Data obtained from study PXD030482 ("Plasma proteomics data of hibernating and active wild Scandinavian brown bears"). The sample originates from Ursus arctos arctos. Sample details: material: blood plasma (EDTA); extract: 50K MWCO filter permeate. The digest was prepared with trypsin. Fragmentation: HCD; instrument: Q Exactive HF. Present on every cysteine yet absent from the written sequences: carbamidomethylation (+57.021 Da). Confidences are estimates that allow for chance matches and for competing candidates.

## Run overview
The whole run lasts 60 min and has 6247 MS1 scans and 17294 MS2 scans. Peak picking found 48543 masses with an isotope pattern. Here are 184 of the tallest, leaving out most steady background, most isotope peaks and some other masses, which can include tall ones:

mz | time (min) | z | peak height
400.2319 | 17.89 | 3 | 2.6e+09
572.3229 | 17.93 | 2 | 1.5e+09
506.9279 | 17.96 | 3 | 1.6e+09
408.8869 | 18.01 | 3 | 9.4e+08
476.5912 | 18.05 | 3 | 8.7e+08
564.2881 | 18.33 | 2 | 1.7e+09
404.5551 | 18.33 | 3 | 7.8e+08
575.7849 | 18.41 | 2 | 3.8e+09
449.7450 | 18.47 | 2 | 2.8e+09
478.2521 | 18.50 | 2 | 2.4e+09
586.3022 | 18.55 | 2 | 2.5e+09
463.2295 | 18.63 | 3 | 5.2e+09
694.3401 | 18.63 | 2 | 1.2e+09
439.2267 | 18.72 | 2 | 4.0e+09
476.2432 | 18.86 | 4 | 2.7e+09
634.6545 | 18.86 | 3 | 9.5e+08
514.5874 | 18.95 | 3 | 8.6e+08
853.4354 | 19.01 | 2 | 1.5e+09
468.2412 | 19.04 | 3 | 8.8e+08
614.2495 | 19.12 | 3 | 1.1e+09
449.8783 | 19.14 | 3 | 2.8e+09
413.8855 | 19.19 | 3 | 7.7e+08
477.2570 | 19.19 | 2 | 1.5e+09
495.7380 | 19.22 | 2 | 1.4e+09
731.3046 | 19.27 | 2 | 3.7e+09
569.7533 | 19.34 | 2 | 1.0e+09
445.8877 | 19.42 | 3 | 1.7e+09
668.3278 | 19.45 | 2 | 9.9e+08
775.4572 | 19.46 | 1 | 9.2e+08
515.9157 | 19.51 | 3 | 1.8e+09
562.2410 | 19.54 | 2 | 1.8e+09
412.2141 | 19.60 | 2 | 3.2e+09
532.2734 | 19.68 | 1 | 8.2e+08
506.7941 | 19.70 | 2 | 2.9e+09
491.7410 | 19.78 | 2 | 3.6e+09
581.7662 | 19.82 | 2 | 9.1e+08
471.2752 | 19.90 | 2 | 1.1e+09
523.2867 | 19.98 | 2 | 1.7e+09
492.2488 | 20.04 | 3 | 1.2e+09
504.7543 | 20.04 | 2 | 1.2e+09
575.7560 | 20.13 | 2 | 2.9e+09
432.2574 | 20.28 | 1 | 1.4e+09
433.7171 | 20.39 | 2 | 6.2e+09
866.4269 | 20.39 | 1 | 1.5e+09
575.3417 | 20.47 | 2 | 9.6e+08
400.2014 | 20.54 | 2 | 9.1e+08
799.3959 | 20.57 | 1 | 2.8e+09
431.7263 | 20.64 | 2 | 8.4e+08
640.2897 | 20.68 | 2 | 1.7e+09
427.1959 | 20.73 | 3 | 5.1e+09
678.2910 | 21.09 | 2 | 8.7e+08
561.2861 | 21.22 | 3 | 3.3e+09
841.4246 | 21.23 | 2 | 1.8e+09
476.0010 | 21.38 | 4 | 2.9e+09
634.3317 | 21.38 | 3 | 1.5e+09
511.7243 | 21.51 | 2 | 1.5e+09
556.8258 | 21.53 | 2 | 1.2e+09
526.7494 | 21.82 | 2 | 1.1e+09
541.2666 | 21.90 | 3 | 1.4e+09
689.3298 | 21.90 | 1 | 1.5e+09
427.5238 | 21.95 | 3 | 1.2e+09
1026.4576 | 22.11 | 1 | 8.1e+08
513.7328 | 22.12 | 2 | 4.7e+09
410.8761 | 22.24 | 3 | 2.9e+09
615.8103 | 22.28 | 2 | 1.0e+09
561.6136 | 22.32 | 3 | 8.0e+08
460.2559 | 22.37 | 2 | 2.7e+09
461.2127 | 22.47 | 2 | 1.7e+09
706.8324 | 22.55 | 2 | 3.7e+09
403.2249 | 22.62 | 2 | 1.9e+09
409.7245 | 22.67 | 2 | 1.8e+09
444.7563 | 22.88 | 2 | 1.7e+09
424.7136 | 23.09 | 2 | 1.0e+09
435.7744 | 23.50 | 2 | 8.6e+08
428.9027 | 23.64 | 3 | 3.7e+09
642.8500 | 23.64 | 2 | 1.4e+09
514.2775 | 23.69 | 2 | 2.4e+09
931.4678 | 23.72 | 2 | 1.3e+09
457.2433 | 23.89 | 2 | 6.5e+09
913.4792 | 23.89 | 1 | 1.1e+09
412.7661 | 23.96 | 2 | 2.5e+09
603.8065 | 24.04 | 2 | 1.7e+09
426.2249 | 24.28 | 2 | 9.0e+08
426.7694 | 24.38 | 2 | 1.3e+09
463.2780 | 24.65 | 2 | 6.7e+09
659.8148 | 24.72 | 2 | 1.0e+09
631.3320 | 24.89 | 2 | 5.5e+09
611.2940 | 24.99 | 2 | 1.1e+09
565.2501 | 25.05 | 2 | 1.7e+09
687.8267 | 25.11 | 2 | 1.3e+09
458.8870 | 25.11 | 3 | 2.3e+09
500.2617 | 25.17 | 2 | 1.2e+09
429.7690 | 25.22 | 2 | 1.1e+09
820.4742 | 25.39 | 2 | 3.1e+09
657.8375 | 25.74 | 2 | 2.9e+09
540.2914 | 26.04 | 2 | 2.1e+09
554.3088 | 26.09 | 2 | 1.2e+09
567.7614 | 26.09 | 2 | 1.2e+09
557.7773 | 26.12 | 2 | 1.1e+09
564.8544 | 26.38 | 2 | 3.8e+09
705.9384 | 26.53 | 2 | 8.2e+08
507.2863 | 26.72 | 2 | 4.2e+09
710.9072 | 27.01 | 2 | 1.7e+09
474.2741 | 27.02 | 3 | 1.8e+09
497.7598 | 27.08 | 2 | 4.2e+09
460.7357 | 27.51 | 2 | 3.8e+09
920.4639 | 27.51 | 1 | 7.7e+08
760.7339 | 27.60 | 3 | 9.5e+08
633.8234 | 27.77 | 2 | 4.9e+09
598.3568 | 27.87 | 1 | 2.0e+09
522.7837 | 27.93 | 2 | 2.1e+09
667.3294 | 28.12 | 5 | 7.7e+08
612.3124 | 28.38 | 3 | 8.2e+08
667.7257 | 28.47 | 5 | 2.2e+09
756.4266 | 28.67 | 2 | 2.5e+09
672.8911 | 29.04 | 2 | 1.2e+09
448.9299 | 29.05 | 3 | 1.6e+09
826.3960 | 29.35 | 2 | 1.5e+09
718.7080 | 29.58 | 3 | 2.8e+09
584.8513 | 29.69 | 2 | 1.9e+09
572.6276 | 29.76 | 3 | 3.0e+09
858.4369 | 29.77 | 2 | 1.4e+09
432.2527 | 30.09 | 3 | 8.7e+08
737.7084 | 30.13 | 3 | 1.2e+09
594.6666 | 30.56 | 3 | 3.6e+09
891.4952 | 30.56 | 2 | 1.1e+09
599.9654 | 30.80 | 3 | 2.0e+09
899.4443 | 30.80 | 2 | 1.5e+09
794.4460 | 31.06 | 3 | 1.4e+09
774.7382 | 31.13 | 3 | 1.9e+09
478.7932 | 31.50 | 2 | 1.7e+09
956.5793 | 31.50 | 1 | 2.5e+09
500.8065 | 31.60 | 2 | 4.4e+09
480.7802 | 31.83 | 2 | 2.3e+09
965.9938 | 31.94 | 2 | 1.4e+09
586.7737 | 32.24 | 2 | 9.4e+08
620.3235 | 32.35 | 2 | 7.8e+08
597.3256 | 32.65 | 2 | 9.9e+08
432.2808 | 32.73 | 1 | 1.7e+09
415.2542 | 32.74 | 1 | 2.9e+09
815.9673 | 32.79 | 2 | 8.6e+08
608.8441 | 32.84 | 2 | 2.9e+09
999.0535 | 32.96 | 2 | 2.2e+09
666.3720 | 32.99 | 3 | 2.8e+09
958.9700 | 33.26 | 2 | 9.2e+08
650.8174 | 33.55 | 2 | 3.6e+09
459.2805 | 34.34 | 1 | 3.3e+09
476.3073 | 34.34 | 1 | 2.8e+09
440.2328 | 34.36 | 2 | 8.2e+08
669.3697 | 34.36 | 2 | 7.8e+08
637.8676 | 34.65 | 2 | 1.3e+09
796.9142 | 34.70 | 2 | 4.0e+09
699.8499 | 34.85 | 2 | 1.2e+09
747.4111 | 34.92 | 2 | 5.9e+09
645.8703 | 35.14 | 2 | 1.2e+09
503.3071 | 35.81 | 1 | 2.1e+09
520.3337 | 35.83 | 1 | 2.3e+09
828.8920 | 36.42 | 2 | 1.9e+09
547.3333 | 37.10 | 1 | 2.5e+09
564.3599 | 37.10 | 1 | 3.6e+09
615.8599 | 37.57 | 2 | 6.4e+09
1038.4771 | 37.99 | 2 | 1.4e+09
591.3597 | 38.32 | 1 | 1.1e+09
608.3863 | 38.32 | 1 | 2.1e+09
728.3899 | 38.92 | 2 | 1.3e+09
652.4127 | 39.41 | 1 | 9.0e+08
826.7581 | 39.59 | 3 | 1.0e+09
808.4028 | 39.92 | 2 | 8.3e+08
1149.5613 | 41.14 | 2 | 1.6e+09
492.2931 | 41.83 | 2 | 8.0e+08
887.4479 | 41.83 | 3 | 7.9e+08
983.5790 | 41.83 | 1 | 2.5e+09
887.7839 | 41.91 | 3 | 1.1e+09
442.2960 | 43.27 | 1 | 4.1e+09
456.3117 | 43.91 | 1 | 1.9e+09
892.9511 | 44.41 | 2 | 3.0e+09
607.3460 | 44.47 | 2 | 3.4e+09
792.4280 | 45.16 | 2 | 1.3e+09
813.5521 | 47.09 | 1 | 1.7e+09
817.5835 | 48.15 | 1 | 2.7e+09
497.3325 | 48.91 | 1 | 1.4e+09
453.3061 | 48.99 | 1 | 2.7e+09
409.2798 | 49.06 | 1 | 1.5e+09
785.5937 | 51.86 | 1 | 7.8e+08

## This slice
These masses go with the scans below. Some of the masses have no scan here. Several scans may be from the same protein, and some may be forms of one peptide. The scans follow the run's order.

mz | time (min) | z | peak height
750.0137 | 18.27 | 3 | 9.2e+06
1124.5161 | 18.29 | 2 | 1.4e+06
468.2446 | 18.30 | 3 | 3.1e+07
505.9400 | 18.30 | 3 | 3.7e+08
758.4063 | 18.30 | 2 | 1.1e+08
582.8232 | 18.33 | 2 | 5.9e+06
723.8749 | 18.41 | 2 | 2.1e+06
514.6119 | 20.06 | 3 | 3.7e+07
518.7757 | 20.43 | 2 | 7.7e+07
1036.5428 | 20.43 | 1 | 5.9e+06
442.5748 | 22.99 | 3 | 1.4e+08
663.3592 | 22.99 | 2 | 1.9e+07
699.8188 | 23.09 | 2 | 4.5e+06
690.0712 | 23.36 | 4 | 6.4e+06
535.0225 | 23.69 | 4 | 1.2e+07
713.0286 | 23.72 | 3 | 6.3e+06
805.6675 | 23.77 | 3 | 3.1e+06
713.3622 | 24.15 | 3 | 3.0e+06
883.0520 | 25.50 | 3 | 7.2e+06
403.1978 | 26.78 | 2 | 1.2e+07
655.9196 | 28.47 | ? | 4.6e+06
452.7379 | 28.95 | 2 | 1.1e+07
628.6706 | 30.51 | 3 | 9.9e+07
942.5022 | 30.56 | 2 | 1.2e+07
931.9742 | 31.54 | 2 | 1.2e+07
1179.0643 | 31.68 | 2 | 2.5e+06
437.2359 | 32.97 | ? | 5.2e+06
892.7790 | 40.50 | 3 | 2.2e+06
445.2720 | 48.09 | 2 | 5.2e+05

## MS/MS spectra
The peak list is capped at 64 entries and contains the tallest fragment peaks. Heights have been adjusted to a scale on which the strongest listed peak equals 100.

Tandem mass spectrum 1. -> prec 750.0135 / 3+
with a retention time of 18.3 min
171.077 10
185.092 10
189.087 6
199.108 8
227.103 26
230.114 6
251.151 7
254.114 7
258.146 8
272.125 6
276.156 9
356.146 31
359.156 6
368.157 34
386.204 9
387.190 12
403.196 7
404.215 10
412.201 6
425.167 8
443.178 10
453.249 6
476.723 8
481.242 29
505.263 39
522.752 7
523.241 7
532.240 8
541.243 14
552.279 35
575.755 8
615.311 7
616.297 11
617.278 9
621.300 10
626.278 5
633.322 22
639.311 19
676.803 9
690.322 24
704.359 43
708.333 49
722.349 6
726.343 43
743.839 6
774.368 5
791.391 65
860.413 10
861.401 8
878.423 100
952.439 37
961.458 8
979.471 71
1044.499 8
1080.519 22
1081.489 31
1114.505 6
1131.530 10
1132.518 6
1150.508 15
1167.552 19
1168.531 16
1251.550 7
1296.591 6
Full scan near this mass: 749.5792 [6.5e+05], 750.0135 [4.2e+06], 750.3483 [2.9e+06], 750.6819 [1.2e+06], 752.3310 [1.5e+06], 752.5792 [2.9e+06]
Leading candidate: TEHLASSPEESTTSSAQTQEK
How sure: 99%
From: Thiol proteinase inhibitor (KNG1, A0A384D9F9, Ursus maritimus)
Peak annotations: [(171.08, "int(ST-H2O)"), (185.09, "int(SP)"), (189.09, "int(ST)"), (199.11, "int(PE-CO)"), (227.10, "int(PE)"), (230.11, "int(QT)"), (251.15, "int(HL)"), (254.11, "int(SSP-H2O)"), (258.15, "y2-H2O"), (272.13, "int(SSP)"), (276.16, "y2"), (356.15, "int(PEE)"), (359.16, "int(TQE)"), (368.16, "b3"), (386.20, "y3-H2O"), (387.19, "y3-NH3"), (403.20, "b8-H2O++"), (404.22, "y3"), (412.20, "b8++"), (443.18, "int(SPEE)"), (453.25, "a4"), (476.72, "b9++"), (481.24, "b4"), (505.26, "y4"), (532.24, "b10-H2O++"), (541.24, "b10++"), (552.28, "b5"), (575.76, "b11-H2O++"), (615.31, "y5-H2O"), (616.30, "y5-NH3"), (621.30, "b6-H2O"), (626.28, "b12-H2O++"), (633.32, "y5"), (639.31, "b6"), (676.80, "b13-H2O++"), (704.36, "y6"), (708.33, "b7-H2O"), (726.34, "b7"), (774.37, "y7-NH3"), (791.39, "y7"), (860.41, "y8-H2O"), (861.40, "y8-NH3"), (878.42, "y8"), (952.44, "b9"), (961.46, "y9-H2O"), (979.47, "y9"), (1080.52, "y10"), (1081.49, "b10"), (1150.51, "b11-H2O"), (1167.55, "y11"), (1251.55, "b12-H2O"), (1296.59, "y12")]

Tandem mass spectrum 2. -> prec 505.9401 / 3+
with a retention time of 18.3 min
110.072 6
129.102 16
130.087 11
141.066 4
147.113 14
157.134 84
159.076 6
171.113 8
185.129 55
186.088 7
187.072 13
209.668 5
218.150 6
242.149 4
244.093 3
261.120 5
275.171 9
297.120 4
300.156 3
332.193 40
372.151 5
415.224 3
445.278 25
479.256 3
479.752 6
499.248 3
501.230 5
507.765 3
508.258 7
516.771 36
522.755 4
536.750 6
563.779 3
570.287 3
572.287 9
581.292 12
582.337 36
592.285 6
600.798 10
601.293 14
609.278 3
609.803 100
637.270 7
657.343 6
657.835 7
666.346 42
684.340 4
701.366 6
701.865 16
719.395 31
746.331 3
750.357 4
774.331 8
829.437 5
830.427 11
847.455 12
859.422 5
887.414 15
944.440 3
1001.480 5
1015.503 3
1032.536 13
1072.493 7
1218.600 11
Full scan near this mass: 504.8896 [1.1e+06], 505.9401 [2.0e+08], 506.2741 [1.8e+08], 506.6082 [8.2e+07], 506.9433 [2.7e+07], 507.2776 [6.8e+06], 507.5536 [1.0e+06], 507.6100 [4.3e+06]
Leading candidate: LAIGEGQQHHLGGAK
How sure: 99%
From: Fibrinogen gamma chain (FGG, A0A452RFM3, Ursus americanus)
Peak annotations: [(110.07, "immonium H"), (129.10, "y1-H2O"), (130.09, "y1-NH3"), (147.11, "y1"), (157.13, "a2"), (159.08, "int(GE-CO)"), (171.11, "int(IG)"), (185.13, "b2"), (186.09, "int(GQ)"), (187.07, "int(GE)"), (218.15, "y2"), (242.15, "int(AIG)"), (244.09, "int(GEG)"), (275.17, "y3"), (300.16, "int(IGE)"), (332.19, "y4"), (372.15, "int(GEGQ)"), (445.28, "y5"), (479.75, "y9-NH3++"), (508.26, "y10-NH3++"), (516.77, "y10++"), (572.29, "y11-H2O++"), (581.29, "y11++"), (582.34, "y6"), (600.80, "y12-H2O++"), (601.29, "y12-NH3++"), (609.80, "y12++"), (657.34, "y13-H2O++"), (657.84, "y13-NH3++"), (666.35, "y13++"), (701.87, "y14++"), (719.40, "y7"), (830.43, "y8-NH3"), (847.46, "y8"), (1015.50, "y10-NH3"), (1032.54, "y10"), (1218.60, "y12")]

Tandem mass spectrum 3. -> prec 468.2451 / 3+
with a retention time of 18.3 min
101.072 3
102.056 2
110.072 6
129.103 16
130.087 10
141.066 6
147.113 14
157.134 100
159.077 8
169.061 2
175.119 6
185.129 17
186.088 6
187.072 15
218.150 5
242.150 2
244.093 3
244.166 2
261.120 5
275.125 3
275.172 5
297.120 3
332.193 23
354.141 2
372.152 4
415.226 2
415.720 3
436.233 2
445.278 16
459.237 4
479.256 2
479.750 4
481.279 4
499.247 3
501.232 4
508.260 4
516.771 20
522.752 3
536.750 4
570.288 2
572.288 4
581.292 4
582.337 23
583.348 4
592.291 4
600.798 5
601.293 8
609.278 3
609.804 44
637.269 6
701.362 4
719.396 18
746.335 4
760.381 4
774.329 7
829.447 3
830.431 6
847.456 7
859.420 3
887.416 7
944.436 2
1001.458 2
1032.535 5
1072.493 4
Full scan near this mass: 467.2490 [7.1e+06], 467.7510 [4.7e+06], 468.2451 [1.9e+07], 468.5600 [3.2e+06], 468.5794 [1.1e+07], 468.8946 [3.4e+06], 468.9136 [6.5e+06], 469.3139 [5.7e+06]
Relative to scan 2, the neutral mass is about 113.09 Da lighter. The two peak together, so the shorter may have broken off the longer in the ion source. Recurring here: that scan's y5, y6, y7, y8, y10, y10++, y11++ and y12++.
Leading candidate: AIGEGQQHHLGGAK
How sure: 99%
From: Fibrinogen gamma chain (FGG, A0A452RFM3, Ursus americanus)
Peak annotations: [(101.07, "immonium Q"), (102.06, "immonium E"), (110.07, "immonium H"), (129.10, "y1-H2O"), (130.09, "y1-NH3"), (147.11, "y1"), (157.13, "a2"), (159.08, "int(GE-CO)"), (169.06, "int(GE-H2O)"), (185.13, "b2"), (186.09, "int(GQ)"), (187.07, "int(GE)"), (218.15, "y2"), (242.15, "b3"), (244.09, "int(GEG)"), (275.13, "int(HH)"), (275.17, "y3"), (332.19, "y4"), (372.15, "int(GEGQ)"), (415.72, "y8-NH3++"), (445.28, "y5"), (479.75, "y9-NH3++"), (508.26, "y10-NH3++"), (516.77, "y10++"), (572.29, "y11-H2O++"), (581.29, "y11++"), (582.34, "y6"), (600.80, "y12-H2O++"), (601.29, "y12-NH3++"), (609.80, "y12++"), (719.40, "y7"), (830.43, "y8-NH3"), (847.46, "y8"), (1032.54, "y10")]

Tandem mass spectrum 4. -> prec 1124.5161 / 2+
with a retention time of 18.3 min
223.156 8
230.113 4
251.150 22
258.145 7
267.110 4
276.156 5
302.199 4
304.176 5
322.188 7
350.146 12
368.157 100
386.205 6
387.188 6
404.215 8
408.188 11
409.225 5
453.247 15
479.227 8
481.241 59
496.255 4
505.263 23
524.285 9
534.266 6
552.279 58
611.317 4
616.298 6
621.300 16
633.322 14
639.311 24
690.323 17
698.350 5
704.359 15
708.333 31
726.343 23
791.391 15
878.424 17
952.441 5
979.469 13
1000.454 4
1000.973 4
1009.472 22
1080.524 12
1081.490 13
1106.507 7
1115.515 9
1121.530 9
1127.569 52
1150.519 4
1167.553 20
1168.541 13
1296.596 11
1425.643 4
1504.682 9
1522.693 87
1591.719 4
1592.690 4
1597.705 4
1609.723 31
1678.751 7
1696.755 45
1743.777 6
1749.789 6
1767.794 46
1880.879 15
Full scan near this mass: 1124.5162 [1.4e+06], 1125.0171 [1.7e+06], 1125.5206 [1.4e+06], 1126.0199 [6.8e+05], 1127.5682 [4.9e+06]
Same neutral mass as scan 1, at another charge and at about the same time. Shared peaks include scan 1's y5, y6, y7, y8, y9, y10, y11 and y12.
Leading candidate: TEHLASSPEESTTSSAQTQEK
How sure: 99%
From: Thiol proteinase inhibitor (KNG1, A0A384D9F9, Ursus maritimus)
Peak annotations: [(223.16, "int(HL-CO)"), (230.11, "int(QT)"), (251.15, "int(HL)"), (258.15, "y2-H2O"), (267.11, "int(EH)"), (276.16, "y2"), (322.19, "int(HLA)"), (350.15, "b3-H2O"), (368.16, "b3"), (386.21, "y3-H2O"), (387.19, "y3-NH3"), (404.22, "y3"), (453.25, "a4"), (481.24, "b4"), (505.26, "y4"), (524.29, "a5"), (534.27, "b5-H2O"), (552.28, "b5"), (611.32, "a6"), (616.30, "y5-NH3"), (621.30, "b6-H2O"), (633.32, "y5"), (639.31, "b6"), (698.35, "a7"), (704.36, "y6"), (708.33, "b7-H2O"), (726.34, "b7"), (791.39, "y7"), (878.42, "y8"), (952.44, "b9"), (979.47, "y9"), (1009.47, "y19++"), (1080.52, "y10"), (1081.49, "b10"), (1115.52, "precursor-H2O++"), (1167.55, "y11"), (1296.60, "y12"), (1425.64, "y13"), (1504.68, "y14-H2O"), (1522.69, "y14"), (1591.72, "y15-H2O"), (1592.69, "y15-NH3"), (1597.71, "b16-H2O"), (1609.72, "y15"), (1678.75, "y16-H2O"), (1696.76, "y16"), (1743.78, "b17"), (1749.79, "y17-H2O"), (1767.79, "y17"), (1880.88, "y18")]

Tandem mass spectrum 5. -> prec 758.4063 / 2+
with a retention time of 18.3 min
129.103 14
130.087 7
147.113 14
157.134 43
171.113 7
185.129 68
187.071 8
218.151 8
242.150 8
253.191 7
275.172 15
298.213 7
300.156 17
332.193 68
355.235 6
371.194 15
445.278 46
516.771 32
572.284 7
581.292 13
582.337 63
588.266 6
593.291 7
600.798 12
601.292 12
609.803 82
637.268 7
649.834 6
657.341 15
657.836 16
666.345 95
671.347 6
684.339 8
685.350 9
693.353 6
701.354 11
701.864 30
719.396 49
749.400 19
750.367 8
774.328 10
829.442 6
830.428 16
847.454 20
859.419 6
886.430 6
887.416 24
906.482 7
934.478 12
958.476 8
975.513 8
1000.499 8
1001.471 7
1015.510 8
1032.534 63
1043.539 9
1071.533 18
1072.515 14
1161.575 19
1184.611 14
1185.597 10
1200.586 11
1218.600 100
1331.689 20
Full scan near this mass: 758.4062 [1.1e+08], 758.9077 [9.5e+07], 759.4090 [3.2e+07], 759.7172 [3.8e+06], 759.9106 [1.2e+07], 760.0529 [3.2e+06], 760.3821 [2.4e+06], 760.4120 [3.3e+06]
Same neutral mass as scan 2, at another charge and at about the same time. The peaks in common include that scan's y8, y10, y10++, y11++, y12, y12++, y13++ and y14++.
Leading candidate: LAIGEGQQHHLGGAK
How sure: 99%
From: Fibrinogen gamma chain (FGG, A0A452RFM3, Ursus americanus)
Peak annotations: [(129.10, "y1-H2O"), (130.09, "y1-NH3"), (147.11, "y1"), (157.13, "a2"), (171.11, "int(IG)"), (185.13, "b2"), (187.07, "int(GE)"), (218.15, "y2"), (242.15, "int(AIG)"), (275.17, "y3"), (298.21, "b3"), (300.16, "int(IGE)"), (332.19, "y4"), (355.24, "b4"), (371.19, "int(AIGE)"), (445.28, "y5"), (516.77, "y10++"), (572.28, "y11-H2O++"), (581.29, "y11++"), (582.34, "y6"), (600.80, "y12-H2O++"), (601.29, "y12-NH3++"), (609.80, "y12++"), (649.83, "b13++"), (657.34, "y13-H2O++"), (657.84, "y13-NH3++"), (666.35, "y13++"), (685.35, "b14++"), (693.35, "y14-NH3++"), (701.86, "y14++"), (719.40, "y7"), (749.40, "precursor-H2O++"), (830.43, "y8-NH3"), (847.45, "y8"), (906.48, "a9"), (934.48, "b9"), (975.51, "y9"), (1015.51, "y10-NH3"), (1032.53, "y10"), (1043.54, "a10"), (1071.53, "b10"), (1161.58, "y11"), (1184.61, "b11"), (1200.59, "y12-H2O"), (1218.60, "y12"), (1331.69, "y13")]

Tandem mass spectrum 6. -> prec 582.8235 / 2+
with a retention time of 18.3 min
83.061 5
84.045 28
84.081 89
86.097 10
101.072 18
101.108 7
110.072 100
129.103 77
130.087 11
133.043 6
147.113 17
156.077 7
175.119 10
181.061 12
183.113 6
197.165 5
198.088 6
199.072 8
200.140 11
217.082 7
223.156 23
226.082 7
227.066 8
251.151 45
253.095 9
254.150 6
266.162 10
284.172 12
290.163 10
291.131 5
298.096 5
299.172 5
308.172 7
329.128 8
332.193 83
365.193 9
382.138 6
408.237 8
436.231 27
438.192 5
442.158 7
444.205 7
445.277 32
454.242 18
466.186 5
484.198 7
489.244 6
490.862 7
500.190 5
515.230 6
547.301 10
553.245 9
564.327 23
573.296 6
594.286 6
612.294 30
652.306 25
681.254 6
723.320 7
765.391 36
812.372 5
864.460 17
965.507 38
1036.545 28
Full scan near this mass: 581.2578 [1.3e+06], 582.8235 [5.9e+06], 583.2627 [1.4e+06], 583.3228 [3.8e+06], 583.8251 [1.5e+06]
Leading candidate: KATVLYQGER
How sure: 99%
From: Beta-2-glycoprotein 1 (APOH, A0A452RRK4, Ursus americanus)
Peak annotations: [(84.05, "immonium E-H2O"), (84.08, "immonium K-NH3"), (86.10, "immonium L/I"), (101.07, "immonium Q"), (101.11, "a1"), (175.12, "y1"), (183.11, "b2-NH3"), (200.14, "b2"), (489.24, "y4"), (652.31, "y5"), (765.39, "y6"), (864.46, "y7"), (965.51, "y8"), (1036.55, "y9")]

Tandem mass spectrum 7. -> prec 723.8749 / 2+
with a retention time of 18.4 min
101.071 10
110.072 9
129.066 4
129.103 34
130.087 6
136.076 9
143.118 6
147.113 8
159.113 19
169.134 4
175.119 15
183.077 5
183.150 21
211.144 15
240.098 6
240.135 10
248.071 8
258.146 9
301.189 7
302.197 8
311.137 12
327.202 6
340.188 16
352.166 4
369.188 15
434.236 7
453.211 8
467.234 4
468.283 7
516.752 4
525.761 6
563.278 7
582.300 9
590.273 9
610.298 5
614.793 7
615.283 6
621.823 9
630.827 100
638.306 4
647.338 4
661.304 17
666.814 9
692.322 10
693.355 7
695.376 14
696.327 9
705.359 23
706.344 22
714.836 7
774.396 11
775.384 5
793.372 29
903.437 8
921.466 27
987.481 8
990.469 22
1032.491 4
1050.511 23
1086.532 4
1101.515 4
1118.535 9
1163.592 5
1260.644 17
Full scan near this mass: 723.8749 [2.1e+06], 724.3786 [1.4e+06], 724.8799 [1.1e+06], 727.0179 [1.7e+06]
Leading candidate: SVPLEKTEEGTTR
How sure: 99%
From: a variant or close relative of Thiol proteinase inhibitor (KNG1, A0A384D9F9, Ursus maritimus)
Peak annotations: [(159.11, "a2"), (175.12, "y1"), (340.19, "int(PLE)"), (434.24, "y4"), (468.28, "int(PLEK)"), (516.75, "y9-H2O++"), (525.76, "y9++"), (563.28, "y5"), (582.30, "y10++"), (621.82, "y11-H2O++"), (630.83, "y11++"), (692.32, "y6"), (793.37, "y7"), (921.47, "y8"), (1032.49, "y9-H2O"), (1050.51, "y9"), (1163.59, "y10"), (1260.64, "y11")]

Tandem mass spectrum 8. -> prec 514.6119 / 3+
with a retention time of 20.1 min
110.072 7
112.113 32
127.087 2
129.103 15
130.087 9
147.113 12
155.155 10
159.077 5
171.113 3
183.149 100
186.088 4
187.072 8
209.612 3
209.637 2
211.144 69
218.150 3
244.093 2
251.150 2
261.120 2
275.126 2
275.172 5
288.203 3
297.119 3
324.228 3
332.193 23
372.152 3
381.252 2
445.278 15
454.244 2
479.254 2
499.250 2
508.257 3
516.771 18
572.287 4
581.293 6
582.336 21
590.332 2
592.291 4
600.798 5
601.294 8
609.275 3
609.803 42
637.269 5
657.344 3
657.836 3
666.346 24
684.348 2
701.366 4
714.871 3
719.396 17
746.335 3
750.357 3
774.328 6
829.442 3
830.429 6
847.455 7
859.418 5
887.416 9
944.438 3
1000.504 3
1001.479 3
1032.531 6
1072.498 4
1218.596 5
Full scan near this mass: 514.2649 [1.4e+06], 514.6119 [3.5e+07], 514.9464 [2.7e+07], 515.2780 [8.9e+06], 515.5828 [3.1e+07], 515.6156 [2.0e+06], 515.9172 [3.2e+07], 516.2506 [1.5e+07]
Against scan 2, the neutral mass is about 26.02 Da heavier. Shared peaks include that scan's y7, y8, y10, y10++, y11++, y12, y12++ and y13++. Shifted by that mass: scan 2's b2 to 211.14.
Leading candidate: [Delta:H(2)C(2)]-LAIGEGQQHHLGGAK
How sure: 70%
From: Fibrinogen gamma chain (FGG, A0A452RFM3, Ursus americanus), if the peptide is right
Peak annotations: [(110.07, "immonium H"), (112.11, "a1"), (129.10, "y1-H2O"), (130.09, "y1-NH3"), (147.11, "y1"), (159.08, "int(GE-CO)"), (171.11, "int(IG)"), (183.15, "a2"), (186.09, "int(GQ)"), (187.07, "int(GE)"), (211.14, "b2"), (218.15, "y2"), (244.09, "int(GEG)"), (251.15, "int(HL)"), (275.13, "int(HH)"), (275.17, "y3"), (324.23, "b3"), (332.19, "y4"), (372.15, "int(GEGQ)"), (381.25, "b4"), (445.28, "y5"), (508.26, "y10-NH3++"), (516.77, "y10++"), (572.29, "y11-H2O++"), (581.29, "y11++"), (582.34, "y6"), (600.80, "y12-H2O++"), (601.29, "y12-NH3++"), (609.80, "y12++"), (657.34, "y13-H2O++"), (657.84, "y13-NH3++"), (666.35, "y13++"), (719.40, "y7"), (830.43, "y8-NH3"), (847.46, "y8"), (1032.53, "y10"), (1218.60, "y12")]

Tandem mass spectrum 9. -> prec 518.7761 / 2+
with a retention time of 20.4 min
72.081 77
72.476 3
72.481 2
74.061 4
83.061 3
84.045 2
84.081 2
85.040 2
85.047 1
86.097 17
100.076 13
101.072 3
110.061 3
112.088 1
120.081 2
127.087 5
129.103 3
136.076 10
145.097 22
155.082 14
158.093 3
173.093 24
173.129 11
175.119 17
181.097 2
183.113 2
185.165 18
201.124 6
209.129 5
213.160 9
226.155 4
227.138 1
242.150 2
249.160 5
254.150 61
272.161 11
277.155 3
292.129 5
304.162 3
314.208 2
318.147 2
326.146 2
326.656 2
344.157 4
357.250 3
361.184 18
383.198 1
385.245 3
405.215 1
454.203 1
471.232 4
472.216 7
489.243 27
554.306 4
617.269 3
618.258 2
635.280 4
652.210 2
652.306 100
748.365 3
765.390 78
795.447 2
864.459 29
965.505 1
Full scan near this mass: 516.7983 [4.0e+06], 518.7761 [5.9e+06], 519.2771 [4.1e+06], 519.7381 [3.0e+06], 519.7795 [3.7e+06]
Compared with scan 6, the neutral mass is about 128.09 Da lighter. Shared peaks include scan 6's y1, y4, y5, y6, y7 and y8.
Leading candidate: ATVLYQGER
How sure: 99%
From: Beta-2-glycoprotein 1 (APOH, A0A452RRK4, Ursus americanus)
Peak annotations: [(72.08, "immonium V"), (74.06, "immonium T"), (84.05, "immonium E-H2O"), (86.10, "immonium L/I"), (101.07, "immonium Q"), (112.09, "immonium R-NH3"), (136.08, "immonium Y"), (145.10, "a2"), (155.08, "b2-H2O"), (158.09, "y1-NH3"), (173.09, "b2"), (173.13, "int(TV-CO)"), (175.12, "y1"), (183.11, "int(TV-H2O)"), (185.17, "int(VL-CO)"), (201.12, "int(TV)"), (213.16, "int(VL)"), (249.16, "int(LY-CO)"), (254.15, "b3-H2O"), (272.16, "b3"), (277.16, "int(LY)"), (292.13, "int(YQ)"), (304.16, "y2"), (314.21, "int(TVL)"), (318.15, "y5-NH3++"), (326.66, "y5++"), (344.16, "y3-NH3"), (357.25, "a4"), (361.18, "y3"), (383.20, "y6++"), (385.25, "b4"), (405.22, "int(LYQ)"), (471.23, "y4-H2O"), (472.22, "y4-NH3"), (489.24, "y4"), (635.28, "y5-NH3"), (652.31, "y5"), (748.37, "y6-NH3"), (765.39, "y6"), (864.46, "y7"), (965.51, "y8")]

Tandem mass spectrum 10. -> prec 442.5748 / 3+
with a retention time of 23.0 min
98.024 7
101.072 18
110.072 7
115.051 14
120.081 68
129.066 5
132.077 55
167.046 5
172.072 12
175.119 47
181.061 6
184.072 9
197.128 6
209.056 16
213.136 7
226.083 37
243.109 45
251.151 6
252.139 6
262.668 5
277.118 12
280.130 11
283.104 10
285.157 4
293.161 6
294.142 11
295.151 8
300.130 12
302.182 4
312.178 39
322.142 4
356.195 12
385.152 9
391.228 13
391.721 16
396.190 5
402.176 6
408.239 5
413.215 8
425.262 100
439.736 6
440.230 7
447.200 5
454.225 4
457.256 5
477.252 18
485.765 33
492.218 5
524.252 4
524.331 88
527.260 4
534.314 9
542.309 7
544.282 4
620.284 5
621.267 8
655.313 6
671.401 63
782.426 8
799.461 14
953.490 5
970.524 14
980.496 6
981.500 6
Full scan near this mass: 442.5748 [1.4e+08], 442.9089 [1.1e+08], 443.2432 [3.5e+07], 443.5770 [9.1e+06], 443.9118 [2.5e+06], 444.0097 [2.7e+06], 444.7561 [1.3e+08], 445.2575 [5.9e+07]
Leading candidate: NQIGNQFVLHR
How sure: 99%
From: Thiol proteinase inhibitor (KNG1, A0A384D9F9, Ursus maritimus)
Peak annotations: [(101.07, "immonium Q"), (110.07, "immonium H"), (120.08, "immonium F"), (172.07, "int(GN)"), (175.12, "y1"), (213.14, "y3++"), (226.08, "b2-NH3"), (243.11, "b2"), (251.15, "int(LH)"), (262.67, "y4++"), (285.16, "int(IGN)"), (295.15, "y2-NH3"), (300.13, "int(GNQ)"), (312.18, "y2"), (356.20, "b3"), (391.72, "y6-NH3++"), (396.19, "b4-NH3"), (408.24, "y3-NH3"), (413.22, "b4"), (425.26, "y3"), (447.20, "int(GNQF)"), (457.26, "y7++"), (477.25, "y8-NH3++"), (485.77, "y8++"), (524.33, "y4"), (527.26, "b5"), (542.31, "y9++"), (655.31, "b6"), (671.40, "y5"), (782.43, "y6-NH3"), (799.46, "y6"), (953.49, "y8-NH3"), (970.52, "y8")]

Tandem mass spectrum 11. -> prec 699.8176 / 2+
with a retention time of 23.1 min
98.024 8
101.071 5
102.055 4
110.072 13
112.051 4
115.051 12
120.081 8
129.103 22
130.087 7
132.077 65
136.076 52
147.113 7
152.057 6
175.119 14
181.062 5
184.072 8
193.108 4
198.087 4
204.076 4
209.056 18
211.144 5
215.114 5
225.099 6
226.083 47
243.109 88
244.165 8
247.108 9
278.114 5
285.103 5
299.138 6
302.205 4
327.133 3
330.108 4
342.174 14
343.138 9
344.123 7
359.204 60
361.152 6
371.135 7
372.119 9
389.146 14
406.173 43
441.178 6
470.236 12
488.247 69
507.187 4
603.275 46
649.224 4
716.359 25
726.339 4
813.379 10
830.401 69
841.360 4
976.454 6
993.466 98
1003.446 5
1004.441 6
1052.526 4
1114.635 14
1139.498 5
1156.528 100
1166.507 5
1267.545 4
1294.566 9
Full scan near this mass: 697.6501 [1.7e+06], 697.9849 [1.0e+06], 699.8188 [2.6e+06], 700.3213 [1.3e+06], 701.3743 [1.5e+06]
Leading candidate: NQYYNIDEPSR
How sure: 99%
From: SMB domain-containing protein (A0A452QQM7, Ursus americanus)
Peak annotations: [(101.07, "immonium Q"), (102.06, "immonium E"), (136.08, "immonium Y"), (175.12, "y1"), (215.11, "a2"), (225.10, "b2-H2O"), (226.08, "b2-NH3"), (243.11, "b2"), (278.11, "int(YN)"), (299.14, "int(YY-CO)"), (327.13, "int(YY)"), (342.17, "y3-NH3"), (359.20, "y3"), (389.15, "b3-NH3"), (406.17, "b3"), (441.18, "int(YYN)"), (470.24, "y4-H2O"), (488.25, "y4"), (603.28, "y5"), (716.36, "y6"), (813.38, "y7-NH3"), (830.40, "y7"), (993.47, "y8"), (1139.50, "y9-NH3"), (1156.53, "y9")]

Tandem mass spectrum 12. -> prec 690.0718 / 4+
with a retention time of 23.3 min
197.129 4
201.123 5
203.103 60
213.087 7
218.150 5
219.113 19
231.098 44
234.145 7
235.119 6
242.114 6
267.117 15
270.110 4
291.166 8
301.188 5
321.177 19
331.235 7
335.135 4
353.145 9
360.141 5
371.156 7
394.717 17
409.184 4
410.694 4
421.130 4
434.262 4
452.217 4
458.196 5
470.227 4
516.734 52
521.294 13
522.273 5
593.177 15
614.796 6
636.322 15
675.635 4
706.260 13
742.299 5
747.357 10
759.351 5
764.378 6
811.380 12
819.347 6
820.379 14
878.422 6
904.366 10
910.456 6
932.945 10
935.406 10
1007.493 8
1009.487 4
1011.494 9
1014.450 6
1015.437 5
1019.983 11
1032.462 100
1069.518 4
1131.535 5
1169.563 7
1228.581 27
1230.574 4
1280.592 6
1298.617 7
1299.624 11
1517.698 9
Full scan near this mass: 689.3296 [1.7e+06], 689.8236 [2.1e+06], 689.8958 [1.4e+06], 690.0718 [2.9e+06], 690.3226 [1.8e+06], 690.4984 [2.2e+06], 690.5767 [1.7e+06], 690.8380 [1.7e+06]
Leading candidate: TEEGTTVSSPHISMAPVPDEERDSGK selected as M+1
How sure: 99%
From: Thiol proteinase inhibitor (KNG1, A0A384D9F9, Ursus maritimus)
Peak annotations: [(197.13, "int(PV)"), (201.12, "int(TV)"), (203.10, "a2"), (213.09, "b2-H2O"), (231.10, "b2"), (235.12, "int(PH)"), (291.17, "y3"), (360.14, "b3"), (409.18, "int(SSPH)"), (410.69, "y7++"), (516.73, "y9++"), (614.80, "y11++"), (742.30, "int(PDEERD)"), (759.35, "y14++"), (820.38, "y7"), (932.95, "y17++"), (935.41, "y8"), (1014.45, "y9-H2O"), (1015.44, "y9-NH3"), (1019.98, "y19++"), (1032.46, "y9"), (1069.52, "y20++"), (1131.54, "y10"), (1228.58, "y11"), (1299.62, "y12"), (1517.70, "y14")]

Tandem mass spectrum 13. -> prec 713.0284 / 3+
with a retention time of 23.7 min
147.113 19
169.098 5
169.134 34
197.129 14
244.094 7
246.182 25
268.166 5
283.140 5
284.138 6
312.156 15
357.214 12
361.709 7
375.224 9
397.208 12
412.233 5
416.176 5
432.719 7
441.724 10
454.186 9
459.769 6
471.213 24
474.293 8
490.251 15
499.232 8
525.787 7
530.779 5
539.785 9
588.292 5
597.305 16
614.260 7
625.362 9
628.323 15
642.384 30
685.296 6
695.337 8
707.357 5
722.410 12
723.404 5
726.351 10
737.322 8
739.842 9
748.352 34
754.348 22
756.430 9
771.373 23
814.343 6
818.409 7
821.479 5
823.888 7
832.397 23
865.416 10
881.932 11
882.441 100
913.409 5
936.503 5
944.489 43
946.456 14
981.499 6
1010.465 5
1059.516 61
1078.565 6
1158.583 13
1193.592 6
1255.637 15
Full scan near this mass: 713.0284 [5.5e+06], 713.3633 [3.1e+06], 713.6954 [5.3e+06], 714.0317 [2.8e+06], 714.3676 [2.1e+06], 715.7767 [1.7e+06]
Leading candidate: CPGRPWKPVN[Deamidated]GMNPAVEVK
How sure: 99%
From: Thiol proteinase inhibitor (KNG1, A0A384D9F9, Ursus maritimus)
Peak annotations: [(147.11, "y1"), (169.10, "int(PA)"), (169.13, "int(PV-CO)"), (197.13, "int(PV)"), (246.18, "y2"), (268.17, "int(PAV)"), (283.14, "int(NPA)"), (284.14, "int(PW)"), (312.16, "int(PVN[Deamidated])"), (357.21, "y3-H2O"), (375.22, "y3"), (397.21, "int(PAVE)"), (412.23, "int(PWK)"), (432.72, "b7-H2O++"), (441.72, "b7++"), (454.19, "b4-NH3"), (471.21, "b4"), (474.29, "y4"), (490.25, "b8++"), (530.78, "b9-H2O++"), (539.79, "b9++"), (588.29, "b10-H2O++"), (614.26, "int(PVN[Deamidated]GMN)"), (625.36, "y6-NH3"), (628.32, "y12++"), (642.38, "y6"), (707.36, "precursor-NH3+++"), (722.41, "int(PGRPWK)"), (726.35, "a6"), (737.32, "b6-NH3"), (739.84, "b13-NH3++"), (748.35, "b13++"), (754.35, "b6"), (756.43, "y7"), (823.89, "b15-NH3++"), (832.40, "b15++"), (865.42, "b7-NH3"), (881.93, "b16++"), (882.44, "b7"), (944.49, "y9"), (946.46, "b17++"), (1059.52, "y10"), (1078.57, "b9"), (1158.58, "y11"), (1193.59, "b10"), (1255.64, "y12")]

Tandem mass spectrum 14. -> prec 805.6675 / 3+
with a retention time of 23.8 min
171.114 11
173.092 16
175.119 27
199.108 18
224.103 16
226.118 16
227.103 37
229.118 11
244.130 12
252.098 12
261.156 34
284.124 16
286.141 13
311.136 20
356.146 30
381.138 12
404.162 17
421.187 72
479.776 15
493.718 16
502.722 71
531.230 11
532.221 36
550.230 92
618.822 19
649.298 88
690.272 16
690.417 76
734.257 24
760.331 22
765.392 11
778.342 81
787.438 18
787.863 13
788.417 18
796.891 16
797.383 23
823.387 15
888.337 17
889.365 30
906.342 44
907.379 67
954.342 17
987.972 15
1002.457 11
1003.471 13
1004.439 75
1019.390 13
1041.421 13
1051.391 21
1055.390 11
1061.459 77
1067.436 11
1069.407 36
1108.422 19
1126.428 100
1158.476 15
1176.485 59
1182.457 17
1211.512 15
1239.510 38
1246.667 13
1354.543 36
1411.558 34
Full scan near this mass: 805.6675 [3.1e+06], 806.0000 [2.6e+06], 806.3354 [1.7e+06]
Leading candidate: ATYGCHDTYGLDGPEEVECNK
How sure: 99%
From: Beta-2-glycoprotein 1 (APOH, A0A452RRK4, Ursus americanus)
Peak annotations: [(171.11, "int(GL)"), (173.09, "b2"), (199.11, "int(PE-CO)"), (227.10, "int(PE)"), (229.12, "int(LD)"), (244.13, "y2-NH3"), (261.16, "y2"), (284.12, "int(GPE)"), (286.14, "int(GLD)"), (356.15, "int(PEE)"), (404.16, "y3-NH3"), (421.19, "y3"), (493.72, "y8-H2O++"), (502.72, "y8++"), (531.23, "y9++"), (532.22, "y4-H2O"), (550.23, "y4"), (649.30, "y5"), (690.27, "b6"), (760.33, "y6-H2O"), (778.34, "y6"), (888.34, "b8-H2O"), (889.37, "y7-H2O"), (906.34, "b8"), (907.38, "y7"), (1004.44, "y8"), (1051.39, "b9-H2O"), (1061.46, "y9"), (1069.41, "b9"), (1108.42, "b10-H2O"), (1126.43, "b10"), (1158.48, "y10-H2O"), (1176.49, "y10"), (1211.51, "a11"), (1239.51, "b11"), (1354.54, "b12"), (1411.56, "b13")]

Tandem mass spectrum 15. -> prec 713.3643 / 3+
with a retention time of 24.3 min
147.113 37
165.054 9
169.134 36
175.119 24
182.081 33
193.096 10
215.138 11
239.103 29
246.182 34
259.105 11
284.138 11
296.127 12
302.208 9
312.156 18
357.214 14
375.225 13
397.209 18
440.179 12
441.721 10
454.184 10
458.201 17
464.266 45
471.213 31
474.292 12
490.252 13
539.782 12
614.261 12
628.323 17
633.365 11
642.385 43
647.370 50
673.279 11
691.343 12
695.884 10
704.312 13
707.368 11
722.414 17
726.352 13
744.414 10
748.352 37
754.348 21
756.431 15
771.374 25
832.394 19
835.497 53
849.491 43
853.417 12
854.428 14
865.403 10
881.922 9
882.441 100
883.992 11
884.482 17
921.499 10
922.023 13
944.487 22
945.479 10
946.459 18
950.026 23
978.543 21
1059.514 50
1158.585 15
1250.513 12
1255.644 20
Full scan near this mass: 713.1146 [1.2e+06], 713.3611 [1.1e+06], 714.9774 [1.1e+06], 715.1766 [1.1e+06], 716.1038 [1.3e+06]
Leading candidate: CPGRPWKPVN[Deamidated]GMNPAVEVK selected as M+1
How sure: 90%
From: Thiol proteinase inhibitor (KNG1, A0A384D9F9, Ursus maritimus)
Peak annotations: [(147.11, "y1"), (246.18, "y2"), (284.14, "int(PW)"), (312.16, "int(PVN[Deamidated])"), (357.21, "y3-H2O"), (375.23, "y3"), (397.21, "int(PAVE)"), (441.72, "b7++"), (454.18, "b4-NH3"), (471.21, "b4"), (474.29, "y4"), (490.25, "b8++"), (539.78, "b9++"), (614.26, "int(PVN[Deamidated]GMN)"), (628.32, "y12++"), (642.39, "y6"), (722.41, "int(PGRPWK)"), (726.35, "a6"), (748.35, "b13++"), (754.35, "b6"), (756.43, "y7"), (832.39, "b15++"), (881.92, "b16++"), (882.44, "b7"), (944.49, "y9"), (946.46, "b17++"), (1059.51, "y10"), (1158.59, "y11"), (1255.64, "y12")]

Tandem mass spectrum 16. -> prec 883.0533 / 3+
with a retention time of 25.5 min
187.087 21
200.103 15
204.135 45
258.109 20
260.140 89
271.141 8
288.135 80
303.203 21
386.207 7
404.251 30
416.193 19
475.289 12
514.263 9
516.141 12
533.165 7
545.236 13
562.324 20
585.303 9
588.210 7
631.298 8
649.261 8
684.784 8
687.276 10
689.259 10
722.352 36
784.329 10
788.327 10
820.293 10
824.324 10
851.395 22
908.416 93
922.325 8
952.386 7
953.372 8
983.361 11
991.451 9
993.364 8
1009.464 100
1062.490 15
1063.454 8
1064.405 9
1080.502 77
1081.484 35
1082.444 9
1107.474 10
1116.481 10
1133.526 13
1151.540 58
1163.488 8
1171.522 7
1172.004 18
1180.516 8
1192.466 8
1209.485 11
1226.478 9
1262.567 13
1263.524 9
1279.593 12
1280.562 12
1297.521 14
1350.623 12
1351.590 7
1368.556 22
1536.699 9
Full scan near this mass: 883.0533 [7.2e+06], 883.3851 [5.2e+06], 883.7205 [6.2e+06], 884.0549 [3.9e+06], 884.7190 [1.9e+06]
Leading candidate: TWQECDYKDAAQAATGECSATVGK
How sure: 99%
From: Thiol proteinase inhibitor (KNG1, A0A384D9F9, Ursus maritimus)
Peak annotations: [(200.10, "int(AQ)"), (204.14, "y2"), (258.11, "int(QE)"), (260.14, "a2"), (271.14, "int(AAQ)"), (288.14, "b2"), (303.20, "y3"), (386.21, "int(KDAA)"), (404.25, "y4"), (416.19, "b3"), (475.29, "y5"), (533.17, "int(QECD)"), (545.24, "b4"), (562.32, "y6"), (631.30, "y13-H2O++"), (649.26, "b10++"), (684.78, "b11++"), (722.35, "y7"), (784.33, "b13++"), (820.29, "b6"), (851.40, "y8"), (908.42, "y9"), (983.36, "b7"), (991.45, "y10-H2O"), (1009.46, "y10"), (1062.49, "y11-H2O"), (1080.50, "y11"), (1107.47, "y21-H2O++"), (1116.48, "y21++"), (1133.53, "y12-H2O"), (1151.54, "y12"), (1172.00, "y22-NH3++"), (1180.52, "y22++"), (1226.48, "b9"), (1262.57, "y13-NH3"), (1279.59, "y13"), (1297.52, "b10"), (1350.62, "y14"), (1368.56, "b11"), (1536.70, "y16")]

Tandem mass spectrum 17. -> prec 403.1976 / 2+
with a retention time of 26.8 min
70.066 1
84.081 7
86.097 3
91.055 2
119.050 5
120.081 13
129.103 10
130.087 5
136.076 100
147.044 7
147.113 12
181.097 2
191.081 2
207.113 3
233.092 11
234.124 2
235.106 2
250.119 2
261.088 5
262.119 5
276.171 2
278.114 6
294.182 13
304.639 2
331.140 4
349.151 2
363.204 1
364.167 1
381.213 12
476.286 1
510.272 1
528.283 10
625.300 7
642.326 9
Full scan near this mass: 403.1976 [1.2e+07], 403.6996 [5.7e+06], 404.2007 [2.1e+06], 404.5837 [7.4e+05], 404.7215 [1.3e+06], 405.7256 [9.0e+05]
Leading candidate: no reliable match

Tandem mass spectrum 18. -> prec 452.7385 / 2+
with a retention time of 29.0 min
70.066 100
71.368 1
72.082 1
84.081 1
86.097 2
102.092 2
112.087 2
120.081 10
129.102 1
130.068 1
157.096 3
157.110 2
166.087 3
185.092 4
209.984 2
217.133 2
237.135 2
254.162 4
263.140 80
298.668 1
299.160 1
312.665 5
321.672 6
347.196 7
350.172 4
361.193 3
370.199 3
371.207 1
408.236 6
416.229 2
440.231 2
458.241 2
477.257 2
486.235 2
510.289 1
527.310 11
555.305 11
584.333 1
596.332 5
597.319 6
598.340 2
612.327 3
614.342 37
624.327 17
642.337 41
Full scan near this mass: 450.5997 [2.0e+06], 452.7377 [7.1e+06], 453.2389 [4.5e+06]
Leading candidate: RPPGFSPF
How sure: 98%
From: Thiol proteinase inhibitor (KNG1, A0A384D9F9, Ursus maritimus)
Peak annotations: [(70.07, "immonium P"), (112.09, "immonium R-NH3"), (120.08, "immonium F"), (157.10, "int(SP-CO)"), (166.09, "y1"), (185.09, "int(SP)"), (237.14, "b2-NH3"), (254.16, "b2"), (263.14, "y2"), (312.67, "b6-H2O++"), (321.67, "b6++"), (350.17, "y3"), (361.19, "b7-H2O++"), (370.20, "b7++"), (408.24, "b4"), (486.24, "int(PPGFS)"), (527.31, "a5"), (555.31, "b5"), (614.34, "a6"), (624.33, "b6-H2O"), (642.34, "b6")]

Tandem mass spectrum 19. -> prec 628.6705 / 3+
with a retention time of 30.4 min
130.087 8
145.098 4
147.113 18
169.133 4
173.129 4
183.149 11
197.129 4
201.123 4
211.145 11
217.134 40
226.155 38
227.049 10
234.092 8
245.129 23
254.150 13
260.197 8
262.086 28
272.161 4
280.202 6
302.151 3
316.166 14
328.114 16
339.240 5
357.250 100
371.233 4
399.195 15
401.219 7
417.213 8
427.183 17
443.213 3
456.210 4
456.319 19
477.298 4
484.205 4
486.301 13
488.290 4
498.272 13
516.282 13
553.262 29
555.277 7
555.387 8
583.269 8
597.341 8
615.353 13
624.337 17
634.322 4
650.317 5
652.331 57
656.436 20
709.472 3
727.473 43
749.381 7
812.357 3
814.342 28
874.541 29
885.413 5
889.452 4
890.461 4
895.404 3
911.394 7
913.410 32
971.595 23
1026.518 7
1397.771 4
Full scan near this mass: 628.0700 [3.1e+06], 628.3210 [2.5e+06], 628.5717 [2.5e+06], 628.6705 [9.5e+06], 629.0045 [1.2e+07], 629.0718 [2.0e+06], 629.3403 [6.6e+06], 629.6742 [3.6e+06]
Leading candidate: TCPKPDDVPFATVVPLK
How sure: 99%
From: Beta-2-glycoprotein 1 (APOH, A0A452RRK4, Ursus americanus)
Peak annotations: [(130.09, "y1-NH3"), (147.11, "y1"), (169.13, "int(VP-CO)"), (173.13, "int(TV-CO)"), (183.15, "int(PL-CO)"), (197.13, "int(VP)"), (201.12, "int(TV)"), (211.15, "int(PL)"), (217.13, "int(PF-CO)"), (226.16, "int(PK)"), (234.09, "a2"), (245.13, "int(PF)"), (254.15, "int(ATV-H2O)"), (260.20, "y2"), (262.09, "b2"), (272.16, "int(ATV)"), (316.17, "int(PFA)"), (328.11, "int(PDD)"), (339.24, "y3-H2O"), (357.25, "y3"), (417.21, "int(PFAT)"), (427.18, "int(PDDV)"), (456.21, "int(KPDD)"), (456.32, "y4"), (477.30, "y9-H2O++"), (486.30, "y9++"), (516.28, "int(PFATV)"), (553.26, "int(PKPDD)"), (555.39, "y5"), (615.35, "int(PFATVV)"), (652.33, "int(PKPDDV)"), (656.44, "y6"), (727.47, "y7"), (814.34, "b7"), (874.54, "y8"), (885.41, "a8"), (895.40, "b8-H2O"), (913.41, "b8"), (971.60, "y9"), (1397.77, "y13")]

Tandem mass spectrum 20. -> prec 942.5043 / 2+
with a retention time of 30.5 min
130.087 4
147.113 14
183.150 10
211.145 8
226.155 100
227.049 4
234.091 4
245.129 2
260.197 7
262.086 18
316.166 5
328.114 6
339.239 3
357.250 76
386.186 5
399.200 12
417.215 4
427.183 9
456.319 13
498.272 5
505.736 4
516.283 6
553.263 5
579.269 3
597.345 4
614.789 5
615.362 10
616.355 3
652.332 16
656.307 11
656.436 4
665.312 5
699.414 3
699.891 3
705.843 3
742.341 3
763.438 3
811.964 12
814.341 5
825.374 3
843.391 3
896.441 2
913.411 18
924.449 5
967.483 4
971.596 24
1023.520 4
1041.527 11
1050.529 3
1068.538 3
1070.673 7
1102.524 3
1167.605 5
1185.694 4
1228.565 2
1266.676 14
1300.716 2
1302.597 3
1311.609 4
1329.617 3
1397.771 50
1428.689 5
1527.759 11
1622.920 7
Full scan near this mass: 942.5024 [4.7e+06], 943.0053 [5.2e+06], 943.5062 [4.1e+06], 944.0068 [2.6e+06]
Same neutral mass as scan 19, at another charge and at about the same time. Shared peaks include scan 19's b8, y1, y2, y3, y4, y6, y9 and y13.
Leading candidate: TCPKPDDVPFATVVPLK
How sure: 99%
From: Beta-2-glycoprotein 1 (APOH, A0A452RRK4, Ursus americanus)
Peak annotations: [(130.09, "y1-NH3"), (147.11, "y1"), (183.15, "int(PL-CO)"), (211.15, "int(PL)"), (226.16, "int(PK)"), (234.09, "a2"), (245.13, "int(PF)"), (260.20, "y2"), (262.09, "b2"), (316.17, "int(PFA)"), (328.11, "int(PDD)"), (339.24, "y3-H2O"), (357.25, "y3"), (386.19, "int(CPK)"), (417.22, "int(PFAT)"), (427.18, "int(PDDV)"), (456.32, "y4"), (505.74, "b9++"), (516.28, "int(PFATV)"), (553.26, "int(PKPDD)"), (579.27, "b10++"), (614.79, "b11++"), (652.33, "int(PKPDDV)"), (656.31, "b12-H2O++"), (656.44, "y6"), (665.31, "b12++"), (705.84, "b13-H2O++"), (763.44, "y14++"), (811.96, "y15++"), (814.34, "b7"), (913.41, "b8"), (971.60, "y9"), (1070.67, "y10"), (1185.69, "y11"), (1228.57, "b11"), (1300.72, "y12"), (1311.61, "b12-H2O"), (1329.62, "b12"), (1397.77, "y13"), (1428.69, "b13"), (1527.76, "b14"), (1622.92, "y15")]

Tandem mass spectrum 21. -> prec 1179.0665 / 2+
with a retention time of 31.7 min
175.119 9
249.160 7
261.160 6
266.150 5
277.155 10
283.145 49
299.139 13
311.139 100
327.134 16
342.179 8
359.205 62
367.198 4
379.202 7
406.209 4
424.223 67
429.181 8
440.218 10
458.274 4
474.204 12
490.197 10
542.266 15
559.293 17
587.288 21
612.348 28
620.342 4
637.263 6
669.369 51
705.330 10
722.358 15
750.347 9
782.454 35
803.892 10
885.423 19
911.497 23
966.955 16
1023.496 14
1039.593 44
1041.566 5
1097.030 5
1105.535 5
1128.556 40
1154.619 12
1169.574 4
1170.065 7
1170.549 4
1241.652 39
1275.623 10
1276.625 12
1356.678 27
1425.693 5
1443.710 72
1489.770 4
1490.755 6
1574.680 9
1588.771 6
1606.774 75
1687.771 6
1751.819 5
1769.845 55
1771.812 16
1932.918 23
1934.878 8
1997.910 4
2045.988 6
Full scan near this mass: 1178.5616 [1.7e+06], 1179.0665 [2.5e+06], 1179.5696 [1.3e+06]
Leading candidate: YFLYYYSDSDKELGPGVPSR selected as M+1
How sure: 99%
From: Ig-like domain-containing protein (A0A452RJH2, Ursus americanus)
Peak annotations: [(175.12, "y1"), (249.16, "int(LY-CO)"), (261.16, "int(FL)"), (277.16, "int(LY)"), (283.15, "a2"), (299.14, "int(YY-CO)"), (311.14, "b2"), (327.13, "int(YY)"), (342.18, "y3-NH3"), (359.21, "y3"), (406.21, "b3-H2O"), (424.22, "b3"), (440.22, "int(LYY)"), (458.27, "y4"), (490.20, "int(YYY)"), (559.29, "a4"), (587.29, "b4"), (612.35, "y6"), (669.37, "y7"), (722.36, "y14++"), (750.35, "b5"), (782.45, "y8"), (803.89, "y15++"), (885.42, "y16++"), (911.50, "y9"), (966.96, "y17++"), (1023.50, "y18++"), (1039.59, "y10"), (1097.03, "y19++"), (1154.62, "y11"), (1241.65, "y12"), (1356.68, "y13"), (1425.69, "y14-H2O"), (1443.71, "y14"), (1574.68, "b12"), (1588.77, "y15-H2O"), (1606.77, "y15"), (1687.77, "b13"), (1751.82, "y16-H2O"), (1769.85, "y16"), (1932.92, "y17"), (1997.91, "b17"), (2045.99, "y18")]

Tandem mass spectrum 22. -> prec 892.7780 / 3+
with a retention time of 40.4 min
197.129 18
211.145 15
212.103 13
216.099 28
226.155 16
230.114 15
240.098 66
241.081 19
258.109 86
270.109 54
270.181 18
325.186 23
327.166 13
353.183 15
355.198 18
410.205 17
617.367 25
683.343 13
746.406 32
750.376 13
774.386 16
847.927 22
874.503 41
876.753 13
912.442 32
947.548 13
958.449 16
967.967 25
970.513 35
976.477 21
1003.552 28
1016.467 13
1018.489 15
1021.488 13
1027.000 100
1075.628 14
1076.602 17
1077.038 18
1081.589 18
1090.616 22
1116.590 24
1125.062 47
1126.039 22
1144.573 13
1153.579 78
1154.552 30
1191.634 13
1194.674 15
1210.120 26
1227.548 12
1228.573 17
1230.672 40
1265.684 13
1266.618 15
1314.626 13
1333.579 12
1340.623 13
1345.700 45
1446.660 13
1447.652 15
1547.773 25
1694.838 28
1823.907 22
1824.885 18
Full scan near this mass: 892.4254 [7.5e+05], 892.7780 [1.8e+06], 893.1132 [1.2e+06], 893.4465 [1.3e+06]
Leading candidate: unknown

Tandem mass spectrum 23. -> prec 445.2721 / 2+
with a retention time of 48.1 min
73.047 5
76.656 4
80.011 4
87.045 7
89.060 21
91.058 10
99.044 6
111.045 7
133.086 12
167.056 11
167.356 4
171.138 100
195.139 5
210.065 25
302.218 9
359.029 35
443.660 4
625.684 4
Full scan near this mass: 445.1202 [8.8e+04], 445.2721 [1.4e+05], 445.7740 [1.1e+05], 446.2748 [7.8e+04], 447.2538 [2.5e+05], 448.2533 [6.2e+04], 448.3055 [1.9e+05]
Leading candidate: unassigned

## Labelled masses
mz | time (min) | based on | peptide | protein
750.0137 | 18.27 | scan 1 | TEHLASSPEESTTSSAQTQEK | KNG1
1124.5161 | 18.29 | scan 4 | TEHLASSPEESTTSSAQTQEK | KNG1
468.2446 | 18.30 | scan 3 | AIGEGQQHHLGGAK | FGG
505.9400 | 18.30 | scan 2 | LAIGEGQQHHLGGAK | FGG
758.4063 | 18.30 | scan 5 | LAIGEGQQHHLGGAK | FGG
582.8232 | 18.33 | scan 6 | KATVLYQGER | APOH
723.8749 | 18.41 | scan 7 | SVPLEKTEEGTTR | a variant or close relative of KNG1
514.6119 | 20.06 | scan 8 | [Delta:H(2)C(2)]-LAIGEGQQHHLGGAK (uncertain) | FGG, if the peptide is right
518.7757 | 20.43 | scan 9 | ATVLYQGER | APOH
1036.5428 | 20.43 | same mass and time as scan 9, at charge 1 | ATVLYQGER | APOH
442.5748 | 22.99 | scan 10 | NQIGNQFVLHR | KNG1
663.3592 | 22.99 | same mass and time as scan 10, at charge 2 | NQIGNQFVLHR | KNG1
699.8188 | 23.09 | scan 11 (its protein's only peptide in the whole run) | NQYYNIDEPSR | SMB domain-containing protein (A0A452QQM7) (rests on one peptide)
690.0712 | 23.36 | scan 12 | TEEGTTVSSPHISMAPVPDEERDSGK selected as M+1 | KNG1
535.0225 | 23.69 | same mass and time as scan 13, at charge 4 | CPGRPWKPVN[Deamidated]GMNPAVEVK | KNG1
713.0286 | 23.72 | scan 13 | CPGRPWKPVN[Deamidated]GMNPAVEVK | KNG1
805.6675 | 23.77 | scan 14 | ATYGCHDTYGLDGPEEVECNK | APOH
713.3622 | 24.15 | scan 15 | CPGRPWKPVN[Deamidated]GMNPAVEVK selected as M+1 | KNG1
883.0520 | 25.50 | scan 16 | TWQECDYKDAAQAATGECSATVGK | KNG1
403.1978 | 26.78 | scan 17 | unknown | -
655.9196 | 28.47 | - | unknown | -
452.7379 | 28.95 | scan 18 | RPPGFSPF | KNG1
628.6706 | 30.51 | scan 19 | TCPKPDDVPFATVVPLK | APOH
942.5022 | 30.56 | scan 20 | TCPKPDDVPFATVVPLK | APOH
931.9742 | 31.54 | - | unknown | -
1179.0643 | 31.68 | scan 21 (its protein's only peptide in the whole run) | YFLYYYSDSDKELGPGVPSR selected as M+1 | Ig-like domain-containing protein (A0A452RJH2) (rests on one peptide)
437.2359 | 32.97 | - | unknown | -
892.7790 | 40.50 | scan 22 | unknown | -
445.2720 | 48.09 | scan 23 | unknown | -

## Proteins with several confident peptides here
- Scans 1, 4, 7, 10, 12, 13, 15, 16 and 18: 7 peptides of Thiol proteinase inhibitor (KNG1, A0A384D9F9, Ursus maritimus) or of its close relatives.
- Scans 2, 3 and 5: 2 peptides of Fibrinogen gamma chain (FGG, A0A452RFM3, Ursus americanus). These scans cover residues 418-432 of its 437 residues. Scan 8 may belong here too.
- Scans 6, 9, 14, 19 and 20: 4 peptides of Beta-2-glycoprotein 1 (APOH, A0A452RRK4, Ursus americanus). These scans cover residues 22-38, 230-250 and 270-279 of its 345 residues.